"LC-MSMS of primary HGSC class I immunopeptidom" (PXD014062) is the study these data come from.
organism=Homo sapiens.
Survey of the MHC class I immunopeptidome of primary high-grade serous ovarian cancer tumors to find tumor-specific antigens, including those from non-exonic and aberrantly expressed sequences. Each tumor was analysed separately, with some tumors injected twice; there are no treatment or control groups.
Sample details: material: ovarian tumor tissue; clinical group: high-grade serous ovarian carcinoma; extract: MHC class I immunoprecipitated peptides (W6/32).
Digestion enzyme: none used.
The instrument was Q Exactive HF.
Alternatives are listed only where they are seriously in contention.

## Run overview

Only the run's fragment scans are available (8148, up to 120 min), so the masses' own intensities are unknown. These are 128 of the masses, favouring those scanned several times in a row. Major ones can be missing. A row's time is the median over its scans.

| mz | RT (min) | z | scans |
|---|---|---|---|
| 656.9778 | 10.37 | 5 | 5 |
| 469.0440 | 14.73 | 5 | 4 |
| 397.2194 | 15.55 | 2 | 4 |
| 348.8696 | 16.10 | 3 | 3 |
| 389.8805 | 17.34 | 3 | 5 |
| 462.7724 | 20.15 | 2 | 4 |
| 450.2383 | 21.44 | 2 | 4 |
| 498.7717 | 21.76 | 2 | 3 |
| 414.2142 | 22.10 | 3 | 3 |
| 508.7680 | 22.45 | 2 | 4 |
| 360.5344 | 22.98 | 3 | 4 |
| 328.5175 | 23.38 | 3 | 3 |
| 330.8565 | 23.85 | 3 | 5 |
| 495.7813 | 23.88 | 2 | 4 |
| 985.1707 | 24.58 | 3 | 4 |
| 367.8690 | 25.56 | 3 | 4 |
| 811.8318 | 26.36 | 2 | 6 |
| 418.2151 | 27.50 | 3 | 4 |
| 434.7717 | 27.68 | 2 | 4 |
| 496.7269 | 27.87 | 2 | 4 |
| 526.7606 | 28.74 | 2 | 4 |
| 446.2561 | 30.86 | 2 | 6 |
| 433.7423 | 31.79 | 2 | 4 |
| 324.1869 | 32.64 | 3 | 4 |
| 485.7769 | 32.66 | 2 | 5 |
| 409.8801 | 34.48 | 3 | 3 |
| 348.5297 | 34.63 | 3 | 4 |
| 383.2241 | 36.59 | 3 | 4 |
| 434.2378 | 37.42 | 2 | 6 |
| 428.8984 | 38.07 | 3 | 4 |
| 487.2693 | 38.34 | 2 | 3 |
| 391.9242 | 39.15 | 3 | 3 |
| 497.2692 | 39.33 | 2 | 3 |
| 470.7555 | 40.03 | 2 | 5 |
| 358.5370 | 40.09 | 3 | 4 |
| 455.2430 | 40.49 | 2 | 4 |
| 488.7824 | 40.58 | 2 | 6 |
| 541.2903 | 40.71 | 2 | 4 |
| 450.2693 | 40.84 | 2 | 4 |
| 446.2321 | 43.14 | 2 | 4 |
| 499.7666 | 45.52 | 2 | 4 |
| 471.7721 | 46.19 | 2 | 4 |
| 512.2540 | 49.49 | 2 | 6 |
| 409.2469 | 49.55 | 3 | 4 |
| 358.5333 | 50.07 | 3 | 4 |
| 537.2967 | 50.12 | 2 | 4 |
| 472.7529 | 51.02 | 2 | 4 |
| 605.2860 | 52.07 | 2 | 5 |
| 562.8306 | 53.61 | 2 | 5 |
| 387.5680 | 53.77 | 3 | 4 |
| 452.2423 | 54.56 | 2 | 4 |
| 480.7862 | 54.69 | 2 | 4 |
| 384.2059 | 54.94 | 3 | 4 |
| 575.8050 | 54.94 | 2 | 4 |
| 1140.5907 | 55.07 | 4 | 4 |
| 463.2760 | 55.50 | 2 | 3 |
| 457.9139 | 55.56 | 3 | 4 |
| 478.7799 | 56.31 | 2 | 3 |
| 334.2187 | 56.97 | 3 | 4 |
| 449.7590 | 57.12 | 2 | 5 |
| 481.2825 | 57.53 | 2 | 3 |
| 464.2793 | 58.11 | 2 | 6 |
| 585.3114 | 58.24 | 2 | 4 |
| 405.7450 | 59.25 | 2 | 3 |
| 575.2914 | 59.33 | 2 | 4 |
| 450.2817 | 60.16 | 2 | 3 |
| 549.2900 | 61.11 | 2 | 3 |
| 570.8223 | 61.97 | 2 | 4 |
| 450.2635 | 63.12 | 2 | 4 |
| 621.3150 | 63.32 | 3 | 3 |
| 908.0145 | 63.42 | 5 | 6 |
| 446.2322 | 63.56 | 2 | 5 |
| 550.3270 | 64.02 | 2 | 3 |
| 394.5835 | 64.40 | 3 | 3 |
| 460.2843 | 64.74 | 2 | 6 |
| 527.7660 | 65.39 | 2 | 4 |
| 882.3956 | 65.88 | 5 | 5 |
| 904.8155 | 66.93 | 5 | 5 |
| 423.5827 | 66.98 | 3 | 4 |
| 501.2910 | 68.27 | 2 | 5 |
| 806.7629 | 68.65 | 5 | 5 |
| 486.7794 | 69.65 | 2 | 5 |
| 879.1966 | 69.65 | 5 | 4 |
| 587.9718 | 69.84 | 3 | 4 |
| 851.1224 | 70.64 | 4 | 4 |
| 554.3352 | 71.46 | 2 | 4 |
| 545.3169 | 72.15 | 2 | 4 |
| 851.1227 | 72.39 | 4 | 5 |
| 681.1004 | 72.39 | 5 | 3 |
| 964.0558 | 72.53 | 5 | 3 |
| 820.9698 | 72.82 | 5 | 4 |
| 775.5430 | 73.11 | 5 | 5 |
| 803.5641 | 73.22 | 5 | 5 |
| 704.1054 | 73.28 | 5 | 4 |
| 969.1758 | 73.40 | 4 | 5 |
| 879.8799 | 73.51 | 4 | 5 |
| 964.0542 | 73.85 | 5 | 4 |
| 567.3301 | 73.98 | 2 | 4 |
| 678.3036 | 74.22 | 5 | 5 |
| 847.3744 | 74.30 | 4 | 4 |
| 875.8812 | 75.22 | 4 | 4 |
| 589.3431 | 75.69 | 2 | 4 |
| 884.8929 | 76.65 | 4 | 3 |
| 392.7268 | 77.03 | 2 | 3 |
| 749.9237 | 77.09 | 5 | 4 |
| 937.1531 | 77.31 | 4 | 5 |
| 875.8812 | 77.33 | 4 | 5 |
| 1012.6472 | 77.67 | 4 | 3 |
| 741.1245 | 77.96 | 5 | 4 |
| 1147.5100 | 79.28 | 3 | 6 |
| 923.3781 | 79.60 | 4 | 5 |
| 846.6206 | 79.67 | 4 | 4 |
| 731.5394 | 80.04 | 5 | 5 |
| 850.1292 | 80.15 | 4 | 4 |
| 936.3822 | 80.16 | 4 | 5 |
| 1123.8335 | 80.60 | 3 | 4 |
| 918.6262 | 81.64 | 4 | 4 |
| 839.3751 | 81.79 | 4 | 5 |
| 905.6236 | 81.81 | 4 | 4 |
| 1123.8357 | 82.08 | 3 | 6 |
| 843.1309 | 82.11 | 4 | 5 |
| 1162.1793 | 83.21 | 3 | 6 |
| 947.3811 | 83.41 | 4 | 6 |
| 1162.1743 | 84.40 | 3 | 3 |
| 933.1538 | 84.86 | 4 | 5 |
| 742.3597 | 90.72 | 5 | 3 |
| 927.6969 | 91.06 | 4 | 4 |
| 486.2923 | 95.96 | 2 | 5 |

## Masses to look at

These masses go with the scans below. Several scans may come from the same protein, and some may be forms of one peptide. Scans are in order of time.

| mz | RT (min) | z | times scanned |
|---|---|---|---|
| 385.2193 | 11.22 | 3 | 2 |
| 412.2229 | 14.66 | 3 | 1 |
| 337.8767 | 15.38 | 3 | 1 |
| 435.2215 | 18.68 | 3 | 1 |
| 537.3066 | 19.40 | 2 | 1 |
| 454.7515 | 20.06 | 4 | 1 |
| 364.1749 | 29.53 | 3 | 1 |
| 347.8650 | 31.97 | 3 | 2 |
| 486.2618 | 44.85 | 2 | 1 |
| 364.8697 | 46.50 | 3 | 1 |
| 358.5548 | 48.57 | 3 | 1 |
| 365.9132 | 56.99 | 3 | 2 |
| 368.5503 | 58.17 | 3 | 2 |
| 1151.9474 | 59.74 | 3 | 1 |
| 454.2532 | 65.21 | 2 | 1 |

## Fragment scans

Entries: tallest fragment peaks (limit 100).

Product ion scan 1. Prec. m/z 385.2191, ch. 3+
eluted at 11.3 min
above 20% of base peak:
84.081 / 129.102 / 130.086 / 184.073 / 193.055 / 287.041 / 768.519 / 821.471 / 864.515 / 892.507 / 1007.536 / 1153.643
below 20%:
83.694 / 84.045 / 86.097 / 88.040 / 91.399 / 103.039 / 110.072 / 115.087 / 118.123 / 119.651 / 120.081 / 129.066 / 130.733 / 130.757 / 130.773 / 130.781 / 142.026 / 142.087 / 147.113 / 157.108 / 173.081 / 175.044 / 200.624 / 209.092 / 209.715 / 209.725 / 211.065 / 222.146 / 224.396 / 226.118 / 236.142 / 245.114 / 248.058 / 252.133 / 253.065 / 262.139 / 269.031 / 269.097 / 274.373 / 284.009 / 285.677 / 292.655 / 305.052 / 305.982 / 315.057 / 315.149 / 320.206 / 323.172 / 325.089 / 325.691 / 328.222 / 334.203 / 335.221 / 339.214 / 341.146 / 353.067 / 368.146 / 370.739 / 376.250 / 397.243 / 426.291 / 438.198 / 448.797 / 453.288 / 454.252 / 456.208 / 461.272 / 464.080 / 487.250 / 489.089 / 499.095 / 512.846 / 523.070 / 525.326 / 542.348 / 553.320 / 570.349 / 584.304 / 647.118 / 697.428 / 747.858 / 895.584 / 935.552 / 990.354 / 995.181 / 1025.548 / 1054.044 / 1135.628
Ions assigned: 84.081 is imm. K-NH3, 88.040 is imm. D, 129.102 is y1-H2O, 130.086 is y1-NH3, 147.113 is y1, 157.108 is b2++, 200.624 is b3++, 226.118 is int. PGA, 236.142 is b4++, 245.114 is y2-NH3, 252.133 is int. PPG, 262.139 is y2, 285.677 is b5++, 292.655 is y6++, 323.172 is int. PPGA, 325.691 is b6-NH3++, 334.203 is b6++, 341.146 is int. PGAD, 438.198 is int. PPGAD, 454.252 is b4-NH3, 487.250 is y5, 542.348 is a5, 553.320 is b5-NH3, 570.349 is b5, 584.304 is y6, 821.471 is b8, 864.515 is a9, 892.507 is b9, 1007.536 is b10, 1153.643 is parent
First choice: RRSAVPPGADK
Match confidence: very strong
Protein: Small ribosomal subunit protein eS10 (RPS10, P46783)

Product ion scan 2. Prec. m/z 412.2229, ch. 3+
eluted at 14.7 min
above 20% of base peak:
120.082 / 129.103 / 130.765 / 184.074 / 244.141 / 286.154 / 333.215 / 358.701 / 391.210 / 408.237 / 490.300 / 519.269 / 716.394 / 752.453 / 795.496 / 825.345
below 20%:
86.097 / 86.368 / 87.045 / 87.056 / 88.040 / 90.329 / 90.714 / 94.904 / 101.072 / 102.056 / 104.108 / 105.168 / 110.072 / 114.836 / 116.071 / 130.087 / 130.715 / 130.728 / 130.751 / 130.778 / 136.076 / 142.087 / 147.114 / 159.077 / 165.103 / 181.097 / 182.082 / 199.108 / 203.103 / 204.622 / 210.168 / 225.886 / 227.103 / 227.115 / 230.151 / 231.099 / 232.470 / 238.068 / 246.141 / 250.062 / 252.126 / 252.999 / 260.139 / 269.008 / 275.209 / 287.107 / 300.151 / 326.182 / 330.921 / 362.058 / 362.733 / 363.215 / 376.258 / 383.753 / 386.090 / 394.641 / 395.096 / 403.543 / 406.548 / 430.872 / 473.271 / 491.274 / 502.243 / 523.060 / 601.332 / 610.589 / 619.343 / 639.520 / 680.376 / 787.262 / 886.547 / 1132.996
Ions assigned: 87.056 is imm. N, 101.072 is imm. Q, 102.056 is imm. E, 120.082 is imm. F, 129.103 is y1-H2O, 130.087 is y1-NH3, 147.114 is y1, 227.115 is b2-NH3, 244.141 is b2, 260.139 is b4++, 275.209 is y2, 300.151 is b5-NH3++, 358.701 is y6++, 363.215 is a3, 376.258 is y3, 391.210 is b3, 406.548 is parent-NH3+++, 473.271 is y4-NH3, 490.300 is y4, 491.274 is a4, 502.243 is b4-NH3, 519.269 is b4, 601.332 is y5-H2O, 619.343 is y5, 716.394 is y6
First choice: SRFQPENTKK
Match confidence: very strong
Protein: Glia-derived nexin (SERPINE2, P07093)

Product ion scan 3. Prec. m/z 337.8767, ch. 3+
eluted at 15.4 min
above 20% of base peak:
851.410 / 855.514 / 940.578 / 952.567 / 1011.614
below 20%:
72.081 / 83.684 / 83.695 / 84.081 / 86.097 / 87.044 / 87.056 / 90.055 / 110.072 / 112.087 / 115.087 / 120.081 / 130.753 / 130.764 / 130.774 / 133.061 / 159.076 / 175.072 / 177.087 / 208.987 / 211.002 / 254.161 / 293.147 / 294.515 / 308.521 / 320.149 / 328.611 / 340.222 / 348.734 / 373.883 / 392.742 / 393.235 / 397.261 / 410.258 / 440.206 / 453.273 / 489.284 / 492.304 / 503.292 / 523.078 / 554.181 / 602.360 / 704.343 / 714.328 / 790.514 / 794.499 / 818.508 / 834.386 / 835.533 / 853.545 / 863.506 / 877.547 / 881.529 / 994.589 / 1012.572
Ions assigned: 72.081 is imm. V, 90.055 is y1, 112.087 is imm. R-NH3, 159.076 is y2-H2O, 177.087 is y2, 254.161 is b2, 340.222 is b6++, 393.235 is b3-NH3, 410.258 is b3, 453.273 is b8-NH3++, 492.304 is b4-NH3, 503.292 is y5, 602.360 is y6, 818.508 is b7-NH3, 835.533 is b7, 855.514 is y8, 1011.614 is parent
First choice: RPRVAVRSA
Match confidence: very strong
Protein: Keratin, type II cytoskeletal 7 (KRT7, P08729) (or a close relative)

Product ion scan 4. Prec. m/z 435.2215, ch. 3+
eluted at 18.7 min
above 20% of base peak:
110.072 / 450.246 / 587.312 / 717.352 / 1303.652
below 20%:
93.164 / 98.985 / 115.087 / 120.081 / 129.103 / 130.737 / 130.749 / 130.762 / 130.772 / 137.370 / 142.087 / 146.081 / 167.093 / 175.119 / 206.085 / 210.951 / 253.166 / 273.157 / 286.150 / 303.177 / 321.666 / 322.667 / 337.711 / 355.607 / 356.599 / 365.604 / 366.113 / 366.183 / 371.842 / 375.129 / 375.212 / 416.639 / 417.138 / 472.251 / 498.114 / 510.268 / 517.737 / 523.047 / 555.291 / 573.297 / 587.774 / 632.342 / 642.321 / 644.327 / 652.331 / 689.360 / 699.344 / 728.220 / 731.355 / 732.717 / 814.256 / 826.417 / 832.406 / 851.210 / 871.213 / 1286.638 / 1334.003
Ions assigned: 110.072 is imm. H, 120.081 is imm. F, 175.119 is y1, 253.166 is b2-NH3, 286.150 is y2-NH3, 303.177 is y2, 321.666 is b6-H2O++, 322.667 is y5++, 366.183 is y6++, 450.246 is y3, 472.251 is b4, 517.737 is y9++, 555.291 is b5-H2O, 573.297 is b5, 642.321 is b6-H2O, 644.327 is y5, 652.331 is parent++, 689.360 is a7, 699.344 is b7-H2O, 717.352 is b7, 731.355 is y6, 832.406 is y7, 1303.652 is parent
First choice: IRSDTSGHFQR
Match confidence: very strong
Protein: Annexin A11 (ANXA11, P50995)

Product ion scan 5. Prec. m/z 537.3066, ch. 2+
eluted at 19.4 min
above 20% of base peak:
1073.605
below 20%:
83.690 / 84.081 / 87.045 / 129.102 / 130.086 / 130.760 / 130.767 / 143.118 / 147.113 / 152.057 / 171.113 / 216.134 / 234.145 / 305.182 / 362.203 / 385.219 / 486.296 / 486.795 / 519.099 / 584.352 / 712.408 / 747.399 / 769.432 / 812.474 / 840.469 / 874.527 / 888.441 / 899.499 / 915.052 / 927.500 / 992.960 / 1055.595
Ions assigned: 84.081 is imm. K-NH3, 129.102 is y1-H2O, 130.086 is y1-NH3, 147.113 is y1, 216.134 is y2-H2O, 234.145 is y2, 305.182 is y3, 362.203 is y4, 385.219 is b8++, 584.352 is b6, 712.408 is b7, 747.399 is y8, 769.432 is b8, 812.474 is a9, 840.469 is b9, 927.500 is b10, 1073.605 is parent
First choice: GRISVAQGASK
Match confidence: very strong
Protein: IgGFc-binding protein (FCGBP, Q9Y6R7)

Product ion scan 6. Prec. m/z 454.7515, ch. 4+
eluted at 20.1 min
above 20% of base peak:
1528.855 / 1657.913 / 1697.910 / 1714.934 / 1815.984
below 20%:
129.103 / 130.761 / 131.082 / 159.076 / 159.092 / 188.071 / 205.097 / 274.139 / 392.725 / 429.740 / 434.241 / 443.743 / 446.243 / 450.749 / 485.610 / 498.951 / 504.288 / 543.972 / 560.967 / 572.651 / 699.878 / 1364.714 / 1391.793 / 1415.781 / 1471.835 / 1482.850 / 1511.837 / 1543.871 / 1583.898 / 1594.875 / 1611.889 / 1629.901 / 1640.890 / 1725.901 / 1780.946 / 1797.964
Ions assigned: 131.082 is a2, 159.076 is b2, 159.092 is imm. W, 205.097 is y1, 699.878 is y10-NH3++, 1415.781 is y10, 1543.871 is y11, 1583.898 is a13, 1594.875 is b13-NH3, 1611.889 is b13, 1640.890 is y12-NH3, 1657.913 is y12, 1697.910 is y13-NH3, 1714.934 is y13, 1815.984 is parent
First choice: TGNKIRYNSKRRHW
Match confidence: strong
Protein: Large ribosomal subunit protein eL39 (RPL39, P62891) (or a close relative)

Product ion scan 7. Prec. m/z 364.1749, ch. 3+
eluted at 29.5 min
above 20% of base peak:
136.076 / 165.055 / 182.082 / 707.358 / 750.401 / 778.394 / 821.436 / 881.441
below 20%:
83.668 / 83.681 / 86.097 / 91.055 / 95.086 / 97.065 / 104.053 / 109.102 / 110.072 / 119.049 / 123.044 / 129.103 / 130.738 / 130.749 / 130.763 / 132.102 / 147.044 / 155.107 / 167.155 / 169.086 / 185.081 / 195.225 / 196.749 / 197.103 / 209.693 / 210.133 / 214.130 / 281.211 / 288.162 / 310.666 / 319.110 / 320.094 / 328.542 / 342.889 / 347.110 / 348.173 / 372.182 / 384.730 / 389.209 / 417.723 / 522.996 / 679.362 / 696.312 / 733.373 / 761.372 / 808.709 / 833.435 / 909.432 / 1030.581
Ions assigned: 104.053 is imm. M, 136.076 is imm. Y, 182.082 is y1, 197.103 is b2-NH3, 214.130 is b2, 310.666 is b5++, 679.362 is a6, 696.312 is y6-H2O, 707.358 is b6, 750.401 is a7, 761.372 is b7-NH3, 778.394 is b7, 881.441 is a8, 909.432 is b8
First choice: GRYSRSAMY
Match confidence: very strong
Protein: Large ribosomal subunit protein eL6 (RPL6, Q02878)

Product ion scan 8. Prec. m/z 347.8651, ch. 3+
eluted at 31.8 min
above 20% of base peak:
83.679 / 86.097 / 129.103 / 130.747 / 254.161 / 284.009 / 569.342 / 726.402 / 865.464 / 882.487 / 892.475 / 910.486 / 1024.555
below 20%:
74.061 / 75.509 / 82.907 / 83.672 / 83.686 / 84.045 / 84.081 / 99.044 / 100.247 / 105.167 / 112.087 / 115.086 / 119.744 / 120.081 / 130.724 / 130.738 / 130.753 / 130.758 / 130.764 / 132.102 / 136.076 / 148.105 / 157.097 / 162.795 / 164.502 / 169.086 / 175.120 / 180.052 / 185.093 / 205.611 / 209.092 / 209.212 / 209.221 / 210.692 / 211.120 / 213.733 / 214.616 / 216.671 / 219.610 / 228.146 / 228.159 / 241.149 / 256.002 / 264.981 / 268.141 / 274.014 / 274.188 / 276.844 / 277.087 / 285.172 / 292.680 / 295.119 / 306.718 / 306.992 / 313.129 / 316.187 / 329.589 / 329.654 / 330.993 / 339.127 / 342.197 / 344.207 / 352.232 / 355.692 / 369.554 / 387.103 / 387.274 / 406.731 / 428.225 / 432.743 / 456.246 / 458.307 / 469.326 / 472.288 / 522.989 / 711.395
Ions assigned: 74.061 is imm. T, 84.045 is imm. Q-NH3, 86.097 is imm. L/I, 112.087 is imm. R-NH3, 132.102 is y1, 268.141 is b2-NH3, 316.187 is y3, 344.207 is a3, 472.288 is y4, 569.342 is y5, 726.402 is b6, 882.487 is a8, 892.475 is b8-H2O, 910.486 is b8
First choice: QRSTPRPSL
Match confidence: very strong
Protein: Mastermind-like protein 2 (MAML2, Q8IZL2)

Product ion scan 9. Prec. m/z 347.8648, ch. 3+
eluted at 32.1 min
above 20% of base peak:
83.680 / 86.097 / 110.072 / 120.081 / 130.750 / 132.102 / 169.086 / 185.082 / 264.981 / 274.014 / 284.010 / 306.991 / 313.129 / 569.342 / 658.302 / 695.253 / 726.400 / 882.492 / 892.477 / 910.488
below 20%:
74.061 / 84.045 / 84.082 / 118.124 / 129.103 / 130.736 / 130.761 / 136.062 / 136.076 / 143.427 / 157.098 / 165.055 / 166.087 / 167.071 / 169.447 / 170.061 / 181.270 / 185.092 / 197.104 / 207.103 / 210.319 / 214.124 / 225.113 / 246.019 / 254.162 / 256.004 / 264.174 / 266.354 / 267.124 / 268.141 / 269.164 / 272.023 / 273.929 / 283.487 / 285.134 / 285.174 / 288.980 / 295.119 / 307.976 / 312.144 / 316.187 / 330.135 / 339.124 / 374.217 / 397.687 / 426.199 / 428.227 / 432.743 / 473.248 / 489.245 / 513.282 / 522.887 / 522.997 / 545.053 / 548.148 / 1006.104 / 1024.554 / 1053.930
The same precursor as scan 8 and at about the same time. The peaks in common include scan 8's b6, b8, y1, y3 and y5.
Ions assigned: 74.061 is imm. T, 84.045 is imm. Q-NH3, 86.097 is imm. L/I, 132.102 is y1, 268.141 is b2-NH3, 285.174 is y5++, 316.187 is y3, 473.248 is b4, 569.342 is y5, 726.400 is b6, 882.492 is a8, 892.477 is b8-H2O, 910.488 is b8
First choice: QRSTPRPSL
Match confidence: strong
Protein: Mastermind-like protein 2 (MAML2, Q8IZL2)

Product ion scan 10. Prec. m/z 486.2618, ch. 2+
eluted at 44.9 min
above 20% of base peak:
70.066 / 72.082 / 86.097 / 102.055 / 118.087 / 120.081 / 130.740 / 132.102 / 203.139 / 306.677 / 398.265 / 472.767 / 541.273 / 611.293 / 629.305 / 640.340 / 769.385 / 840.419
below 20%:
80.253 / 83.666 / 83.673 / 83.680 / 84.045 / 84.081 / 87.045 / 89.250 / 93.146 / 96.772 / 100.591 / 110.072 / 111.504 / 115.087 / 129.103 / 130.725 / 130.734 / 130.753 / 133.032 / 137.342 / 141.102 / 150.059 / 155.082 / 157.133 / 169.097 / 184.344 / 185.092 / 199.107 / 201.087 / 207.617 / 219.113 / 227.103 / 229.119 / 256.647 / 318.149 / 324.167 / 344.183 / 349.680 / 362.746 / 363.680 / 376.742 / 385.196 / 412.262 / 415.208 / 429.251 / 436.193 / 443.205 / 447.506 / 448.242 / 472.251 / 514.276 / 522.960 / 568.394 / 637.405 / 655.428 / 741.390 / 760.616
Ions assigned: 70.066 is imm. P, 72.082 is imm. V, 84.045 is imm. E-H2O, 86.097 is imm. L/I, 102.055 is imm. E, 132.102 is y1, 141.102 is a2, 169.097 is b2, 201.087 is int. EA, 203.139 is y2, 229.119 is int. EV, 385.196 is b7++, 472.251 is int. RSEV, 541.273 is b5, 640.340 is b6, 741.390 is a7, 769.385 is b7, 840.419 is b8
First choice: APRSEVEAL
Match confidence: very strong
Protein: Rab GTPase-activating protein 1 (RABGAP1, Q9Y3P9)

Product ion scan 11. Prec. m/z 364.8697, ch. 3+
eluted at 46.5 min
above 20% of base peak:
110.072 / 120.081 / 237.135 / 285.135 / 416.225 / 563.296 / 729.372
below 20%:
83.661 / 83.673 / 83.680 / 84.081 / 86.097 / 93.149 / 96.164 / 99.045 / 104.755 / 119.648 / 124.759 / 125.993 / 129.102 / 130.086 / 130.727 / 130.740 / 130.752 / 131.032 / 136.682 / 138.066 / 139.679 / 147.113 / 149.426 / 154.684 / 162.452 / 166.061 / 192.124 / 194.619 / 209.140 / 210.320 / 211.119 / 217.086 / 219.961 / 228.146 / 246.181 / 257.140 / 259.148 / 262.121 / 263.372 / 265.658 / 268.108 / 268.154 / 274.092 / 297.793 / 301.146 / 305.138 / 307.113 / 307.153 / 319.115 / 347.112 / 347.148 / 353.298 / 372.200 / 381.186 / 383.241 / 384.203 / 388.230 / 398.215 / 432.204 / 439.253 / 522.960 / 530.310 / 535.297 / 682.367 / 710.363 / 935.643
Ions assigned: 84.081 is imm. K-NH3, 110.072 is imm. H, 120.081 is imm. F, 129.102 is y1-H2O, 130.086 is y1-NH3, 147.113 is y1, 192.124 is y3++, 209.140 is int. HV-CO, 211.119 is b2-NH3, 228.146 is b2, 237.135 is int. HV, 246.181 is y2, 257.140 is int. FH-CO, 265.658 is y4++, 285.135 is int. FH, 383.241 is y3, 384.203 is int. FHV, 388.230 is a4, 398.215 is b4-H2O, 416.225 is b4, 432.204 is int. FFH, 530.310 is y4, 535.297 is a5, 563.296 is b5, 682.367 is a6, 710.363 is b6
First choice: ARTSFFHVK
Match confidence: very strong
Protein: AP-2 complex subunit mu (AP2M1, Q96CW1)

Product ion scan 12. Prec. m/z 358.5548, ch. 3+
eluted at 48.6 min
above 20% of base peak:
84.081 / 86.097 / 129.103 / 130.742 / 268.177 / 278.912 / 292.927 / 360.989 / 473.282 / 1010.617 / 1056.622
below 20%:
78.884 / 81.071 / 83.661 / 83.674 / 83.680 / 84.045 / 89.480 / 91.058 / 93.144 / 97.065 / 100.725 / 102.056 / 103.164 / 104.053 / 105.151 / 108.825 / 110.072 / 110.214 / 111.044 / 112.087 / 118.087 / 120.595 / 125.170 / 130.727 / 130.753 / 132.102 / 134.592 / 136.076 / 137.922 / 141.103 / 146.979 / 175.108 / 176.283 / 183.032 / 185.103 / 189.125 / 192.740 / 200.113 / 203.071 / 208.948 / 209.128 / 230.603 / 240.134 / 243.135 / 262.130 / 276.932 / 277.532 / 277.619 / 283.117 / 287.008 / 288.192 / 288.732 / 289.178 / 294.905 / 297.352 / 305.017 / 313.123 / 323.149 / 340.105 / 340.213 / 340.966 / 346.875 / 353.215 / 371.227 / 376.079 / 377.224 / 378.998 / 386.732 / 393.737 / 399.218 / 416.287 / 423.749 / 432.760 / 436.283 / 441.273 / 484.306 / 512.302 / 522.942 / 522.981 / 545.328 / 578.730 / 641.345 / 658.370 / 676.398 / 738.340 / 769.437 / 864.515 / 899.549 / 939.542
Ions assigned: 84.045 is imm. E-H2O, 84.081 is imm. K-NH3, 86.097 is imm. L/I, 102.056 is imm. E, 104.053 is imm. M, 112.087 is imm. R-NH3, 118.087 is y1, 134.592 is b2-NH3++, 175.108 is y2, 200.113 is b3-NH3++, 268.177 is b2-NH3, 288.192 is y3, 371.227 is int. LEK, 393.737 is b6++, 399.218 is b3-NH3, 416.287 is y4, 441.273 is b7-H2O++, 473.282 is y8++, 512.302 is b4-NH3, 545.328 is y5, 641.345 is b5-NH3, 658.370 is b5, 769.437 is b6-NH3, 899.549 is b7, 939.542 is b8-NH3
First choice: KRMLEKLGV
Match confidence: very strong
Protein: Allograft inflammatory factor 1 (AIF1, P55008)

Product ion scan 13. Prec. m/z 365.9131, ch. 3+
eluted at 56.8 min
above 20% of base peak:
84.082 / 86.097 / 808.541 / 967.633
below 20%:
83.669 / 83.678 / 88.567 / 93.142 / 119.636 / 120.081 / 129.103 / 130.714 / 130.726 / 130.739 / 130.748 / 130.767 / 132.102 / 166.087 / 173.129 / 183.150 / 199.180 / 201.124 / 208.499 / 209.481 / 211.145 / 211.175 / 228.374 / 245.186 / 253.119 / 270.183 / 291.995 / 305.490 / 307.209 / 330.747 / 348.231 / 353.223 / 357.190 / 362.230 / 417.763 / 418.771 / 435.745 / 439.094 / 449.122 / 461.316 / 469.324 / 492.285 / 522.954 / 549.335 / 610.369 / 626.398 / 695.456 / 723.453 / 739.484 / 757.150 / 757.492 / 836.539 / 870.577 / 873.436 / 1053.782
Ions assigned: 84.082 is imm. K-NH3, 86.097 is imm. L/I, 132.102 is y1, 245.186 is y2, 417.763 is b7-NH3++, 610.369 is b5, 723.453 is int. PLDRKL, 739.484 is y6-H2O, 757.492 is y6, 870.577 is y7, 967.633 is y8
First choice: KPLDRKLIL
Match confidence: strong

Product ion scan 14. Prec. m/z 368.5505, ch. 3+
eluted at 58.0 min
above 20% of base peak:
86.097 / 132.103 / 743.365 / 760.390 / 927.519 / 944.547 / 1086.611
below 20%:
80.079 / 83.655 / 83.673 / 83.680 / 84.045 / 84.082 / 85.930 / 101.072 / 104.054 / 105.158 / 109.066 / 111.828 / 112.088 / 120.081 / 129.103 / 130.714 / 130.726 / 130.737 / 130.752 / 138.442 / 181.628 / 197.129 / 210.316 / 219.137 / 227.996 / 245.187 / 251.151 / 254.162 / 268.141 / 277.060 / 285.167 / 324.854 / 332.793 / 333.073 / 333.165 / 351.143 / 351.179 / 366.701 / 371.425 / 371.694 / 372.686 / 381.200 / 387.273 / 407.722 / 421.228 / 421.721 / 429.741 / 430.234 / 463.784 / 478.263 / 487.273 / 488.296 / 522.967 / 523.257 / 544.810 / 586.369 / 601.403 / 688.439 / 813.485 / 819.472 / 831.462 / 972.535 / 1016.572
Ions assigned: 84.045 is imm. Q-NH3, 86.097 is imm. L/I, 101.072 is a1, 104.054 is imm. M, 112.088 is imm. R-NH3, 132.103 is y1, 245.187 is y2, 268.141 is b2-NH3, 285.167 is b2, 371.694 is b6-H2O++, 421.228 is b7-H2O++, 421.721 is b7-NH3++, 430.234 is b7++, 478.263 is b8-NH3++, 488.296 is y8++, 601.403 is y5, 688.439 is y6, 743.365 is b6-NH3, 760.390 is b6, 819.472 is y7, 944.547 is a8, 972.535 is b8
First choice: QRMSTRVLL
Match confidence: very strong
Protein: Eukaryotic translation initiation factor 3 subunit A (EIF3A, Q14152)

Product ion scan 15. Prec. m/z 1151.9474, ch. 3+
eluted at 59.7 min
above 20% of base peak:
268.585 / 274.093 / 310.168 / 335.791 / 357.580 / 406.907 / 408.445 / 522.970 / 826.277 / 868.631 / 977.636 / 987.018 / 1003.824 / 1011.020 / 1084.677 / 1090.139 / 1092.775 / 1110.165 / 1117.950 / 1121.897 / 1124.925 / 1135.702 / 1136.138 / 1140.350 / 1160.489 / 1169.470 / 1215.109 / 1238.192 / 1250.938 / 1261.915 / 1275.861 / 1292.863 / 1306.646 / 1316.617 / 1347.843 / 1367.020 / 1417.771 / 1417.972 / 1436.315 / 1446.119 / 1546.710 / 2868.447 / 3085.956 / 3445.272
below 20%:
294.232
Ions assigned: no assignments
First choice: unassigned

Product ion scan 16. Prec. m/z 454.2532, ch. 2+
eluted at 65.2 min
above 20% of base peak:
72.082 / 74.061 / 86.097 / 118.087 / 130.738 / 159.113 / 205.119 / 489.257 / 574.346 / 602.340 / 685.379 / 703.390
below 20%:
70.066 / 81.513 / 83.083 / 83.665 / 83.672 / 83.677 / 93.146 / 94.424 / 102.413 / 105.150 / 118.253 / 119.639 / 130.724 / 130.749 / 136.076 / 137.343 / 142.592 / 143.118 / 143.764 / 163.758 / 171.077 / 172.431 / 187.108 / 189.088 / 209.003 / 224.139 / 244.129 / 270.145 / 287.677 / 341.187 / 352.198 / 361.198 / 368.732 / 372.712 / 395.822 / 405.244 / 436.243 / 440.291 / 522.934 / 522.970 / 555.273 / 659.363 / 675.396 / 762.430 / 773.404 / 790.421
Ions assigned: 72.082 is imm. V, 74.061 is imm. T, 86.097 is imm. L/I, 118.087 is y1, 171.077 is int. TS-H2O, 187.108 is y2-H2O, 189.088 is int. TS, 205.119 is y2, 352.198 is b7++, 361.198 is b3, 489.257 is b5, 574.346 is a6, 602.340 is b6, 675.396 is a7, 685.379 is b7-H2O, 703.390 is b7, 762.430 is a8, 790.421 is b8
First choice: GRFAGLTSV
Match confidence: very strong
Protein: Protocadherin Fat 1 (FAT1, Q14517)

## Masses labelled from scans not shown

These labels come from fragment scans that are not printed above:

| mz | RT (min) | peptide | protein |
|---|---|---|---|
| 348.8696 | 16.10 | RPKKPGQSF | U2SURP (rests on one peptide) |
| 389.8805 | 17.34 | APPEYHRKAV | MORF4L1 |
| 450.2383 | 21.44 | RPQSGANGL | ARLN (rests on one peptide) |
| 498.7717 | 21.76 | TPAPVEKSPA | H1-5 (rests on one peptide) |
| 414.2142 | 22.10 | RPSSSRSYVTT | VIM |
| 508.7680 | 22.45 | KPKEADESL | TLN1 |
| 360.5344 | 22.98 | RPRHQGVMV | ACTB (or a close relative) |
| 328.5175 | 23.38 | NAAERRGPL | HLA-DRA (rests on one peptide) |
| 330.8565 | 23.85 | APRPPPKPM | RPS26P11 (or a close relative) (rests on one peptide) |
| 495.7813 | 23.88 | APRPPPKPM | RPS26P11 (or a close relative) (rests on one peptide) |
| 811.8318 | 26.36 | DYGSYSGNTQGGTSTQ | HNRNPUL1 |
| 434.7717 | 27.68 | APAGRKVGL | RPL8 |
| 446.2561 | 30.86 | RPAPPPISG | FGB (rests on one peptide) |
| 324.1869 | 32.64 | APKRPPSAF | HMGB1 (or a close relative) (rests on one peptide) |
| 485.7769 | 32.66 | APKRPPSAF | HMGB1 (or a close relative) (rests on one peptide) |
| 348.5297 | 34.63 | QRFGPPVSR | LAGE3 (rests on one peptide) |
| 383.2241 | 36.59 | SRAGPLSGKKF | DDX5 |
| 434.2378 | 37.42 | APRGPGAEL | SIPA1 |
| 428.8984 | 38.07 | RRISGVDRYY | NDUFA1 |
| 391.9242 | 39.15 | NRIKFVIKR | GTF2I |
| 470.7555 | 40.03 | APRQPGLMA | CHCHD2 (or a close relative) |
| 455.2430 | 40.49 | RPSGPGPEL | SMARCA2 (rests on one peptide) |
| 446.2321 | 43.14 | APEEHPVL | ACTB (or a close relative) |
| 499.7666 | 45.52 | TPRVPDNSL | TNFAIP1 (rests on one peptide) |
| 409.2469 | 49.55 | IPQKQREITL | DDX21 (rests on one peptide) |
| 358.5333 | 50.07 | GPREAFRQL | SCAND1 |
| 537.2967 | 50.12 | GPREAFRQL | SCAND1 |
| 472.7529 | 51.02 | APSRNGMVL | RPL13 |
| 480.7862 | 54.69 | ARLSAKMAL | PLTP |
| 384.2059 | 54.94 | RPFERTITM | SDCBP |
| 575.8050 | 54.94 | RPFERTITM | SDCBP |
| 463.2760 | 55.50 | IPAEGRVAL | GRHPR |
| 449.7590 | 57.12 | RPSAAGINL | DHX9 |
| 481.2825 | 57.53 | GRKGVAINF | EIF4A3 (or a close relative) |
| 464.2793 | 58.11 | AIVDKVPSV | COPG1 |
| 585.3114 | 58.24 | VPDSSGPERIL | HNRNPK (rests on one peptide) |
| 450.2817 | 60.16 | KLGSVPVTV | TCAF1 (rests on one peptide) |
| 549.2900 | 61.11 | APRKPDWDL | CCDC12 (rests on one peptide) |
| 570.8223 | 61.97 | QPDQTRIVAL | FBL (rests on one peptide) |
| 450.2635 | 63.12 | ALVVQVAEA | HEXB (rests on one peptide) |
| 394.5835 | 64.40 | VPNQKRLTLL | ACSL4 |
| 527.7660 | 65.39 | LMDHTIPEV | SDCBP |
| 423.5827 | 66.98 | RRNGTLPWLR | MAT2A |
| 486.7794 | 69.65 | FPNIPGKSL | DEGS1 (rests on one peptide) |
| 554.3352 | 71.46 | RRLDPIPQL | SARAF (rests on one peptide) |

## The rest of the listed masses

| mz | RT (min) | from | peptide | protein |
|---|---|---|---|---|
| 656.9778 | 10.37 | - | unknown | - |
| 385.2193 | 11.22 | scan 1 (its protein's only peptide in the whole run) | RRSAVPPGADK | RPS10 (rests on one peptide) |
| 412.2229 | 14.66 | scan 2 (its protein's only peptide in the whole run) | SRFQPENTKK | SERPINE2 (rests on one peptide) |
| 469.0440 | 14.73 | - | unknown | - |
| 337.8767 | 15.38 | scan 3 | RPRVAVRSA | KRT7 (or a close relative) |
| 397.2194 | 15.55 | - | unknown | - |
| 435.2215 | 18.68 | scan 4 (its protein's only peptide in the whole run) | IRSDTSGHFQR | ANXA11 (rests on one peptide) |
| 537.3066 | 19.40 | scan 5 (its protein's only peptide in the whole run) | GRISVAQGASK | FCGBP (rests on one peptide) |
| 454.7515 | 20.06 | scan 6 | TGNKIRYNSKRRHW | RPL39 (or a close relative) |
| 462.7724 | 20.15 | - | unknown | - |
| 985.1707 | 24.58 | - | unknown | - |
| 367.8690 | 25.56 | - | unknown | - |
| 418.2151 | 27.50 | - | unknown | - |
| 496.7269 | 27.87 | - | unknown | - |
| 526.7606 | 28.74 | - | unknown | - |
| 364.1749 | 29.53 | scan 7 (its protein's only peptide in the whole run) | GRYSRSAMY | RPL6 (rests on one peptide) |
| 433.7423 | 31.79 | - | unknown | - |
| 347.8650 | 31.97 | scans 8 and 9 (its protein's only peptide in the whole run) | QRSTPRPSL | MAML2 (rests on one peptide) |
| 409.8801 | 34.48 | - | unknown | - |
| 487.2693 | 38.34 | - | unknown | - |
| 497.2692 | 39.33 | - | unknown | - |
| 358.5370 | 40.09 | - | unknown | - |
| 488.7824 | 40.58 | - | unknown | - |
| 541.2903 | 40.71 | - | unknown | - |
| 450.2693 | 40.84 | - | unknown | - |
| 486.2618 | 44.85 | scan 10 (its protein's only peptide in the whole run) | APRSEVEAL | RABGAP1 (rests on one peptide) |
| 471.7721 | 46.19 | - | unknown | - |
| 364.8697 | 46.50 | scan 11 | ARTSFFHVK | AP2M1 |
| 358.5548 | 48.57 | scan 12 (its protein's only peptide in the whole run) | KRMLEKLGV | AIF1 (rests on one peptide) |
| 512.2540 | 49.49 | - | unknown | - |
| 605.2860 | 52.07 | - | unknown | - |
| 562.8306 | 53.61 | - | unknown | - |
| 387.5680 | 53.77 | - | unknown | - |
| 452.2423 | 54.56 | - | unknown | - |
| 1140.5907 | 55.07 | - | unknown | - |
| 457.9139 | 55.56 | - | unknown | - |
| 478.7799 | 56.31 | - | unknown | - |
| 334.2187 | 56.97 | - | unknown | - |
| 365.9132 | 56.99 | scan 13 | KPLDRKLIL | - |
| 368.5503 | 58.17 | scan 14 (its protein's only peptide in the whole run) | QRMSTRVLL | EIF3A (rests on one peptide) |
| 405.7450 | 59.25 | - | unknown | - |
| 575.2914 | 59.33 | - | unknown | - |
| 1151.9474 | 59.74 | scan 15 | unknown | - |
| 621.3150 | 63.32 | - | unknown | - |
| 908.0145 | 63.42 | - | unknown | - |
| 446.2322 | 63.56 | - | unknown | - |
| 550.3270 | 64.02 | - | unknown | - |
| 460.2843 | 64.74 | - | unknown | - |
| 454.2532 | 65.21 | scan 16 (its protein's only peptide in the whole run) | GRFAGLTSV | FAT1 (rests on one peptide) |
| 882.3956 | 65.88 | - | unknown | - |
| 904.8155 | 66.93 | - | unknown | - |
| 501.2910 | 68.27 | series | probably a PEG-type polymer or detergent, one of a series with steps of C2H4O | - |
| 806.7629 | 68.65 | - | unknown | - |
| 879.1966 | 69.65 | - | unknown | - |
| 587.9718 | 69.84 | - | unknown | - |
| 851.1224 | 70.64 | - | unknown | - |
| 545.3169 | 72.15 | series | probably a PEG-type polymer or detergent, one of a series with steps of C2H4O | - |
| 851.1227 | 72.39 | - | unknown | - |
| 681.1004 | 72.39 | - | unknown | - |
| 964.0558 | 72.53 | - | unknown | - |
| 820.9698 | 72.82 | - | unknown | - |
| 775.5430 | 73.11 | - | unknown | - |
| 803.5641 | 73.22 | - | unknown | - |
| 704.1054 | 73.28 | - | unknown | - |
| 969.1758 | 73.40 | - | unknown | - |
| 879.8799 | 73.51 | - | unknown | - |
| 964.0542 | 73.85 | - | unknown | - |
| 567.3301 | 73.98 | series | probably a PEG-type polymer or detergent, one of a series with steps of C2H4O | - |
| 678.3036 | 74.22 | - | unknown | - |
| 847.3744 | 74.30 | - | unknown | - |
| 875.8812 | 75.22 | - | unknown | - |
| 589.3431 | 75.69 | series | probably a PEG-type polymer or detergent, one of a series with steps of C2H4O | - |
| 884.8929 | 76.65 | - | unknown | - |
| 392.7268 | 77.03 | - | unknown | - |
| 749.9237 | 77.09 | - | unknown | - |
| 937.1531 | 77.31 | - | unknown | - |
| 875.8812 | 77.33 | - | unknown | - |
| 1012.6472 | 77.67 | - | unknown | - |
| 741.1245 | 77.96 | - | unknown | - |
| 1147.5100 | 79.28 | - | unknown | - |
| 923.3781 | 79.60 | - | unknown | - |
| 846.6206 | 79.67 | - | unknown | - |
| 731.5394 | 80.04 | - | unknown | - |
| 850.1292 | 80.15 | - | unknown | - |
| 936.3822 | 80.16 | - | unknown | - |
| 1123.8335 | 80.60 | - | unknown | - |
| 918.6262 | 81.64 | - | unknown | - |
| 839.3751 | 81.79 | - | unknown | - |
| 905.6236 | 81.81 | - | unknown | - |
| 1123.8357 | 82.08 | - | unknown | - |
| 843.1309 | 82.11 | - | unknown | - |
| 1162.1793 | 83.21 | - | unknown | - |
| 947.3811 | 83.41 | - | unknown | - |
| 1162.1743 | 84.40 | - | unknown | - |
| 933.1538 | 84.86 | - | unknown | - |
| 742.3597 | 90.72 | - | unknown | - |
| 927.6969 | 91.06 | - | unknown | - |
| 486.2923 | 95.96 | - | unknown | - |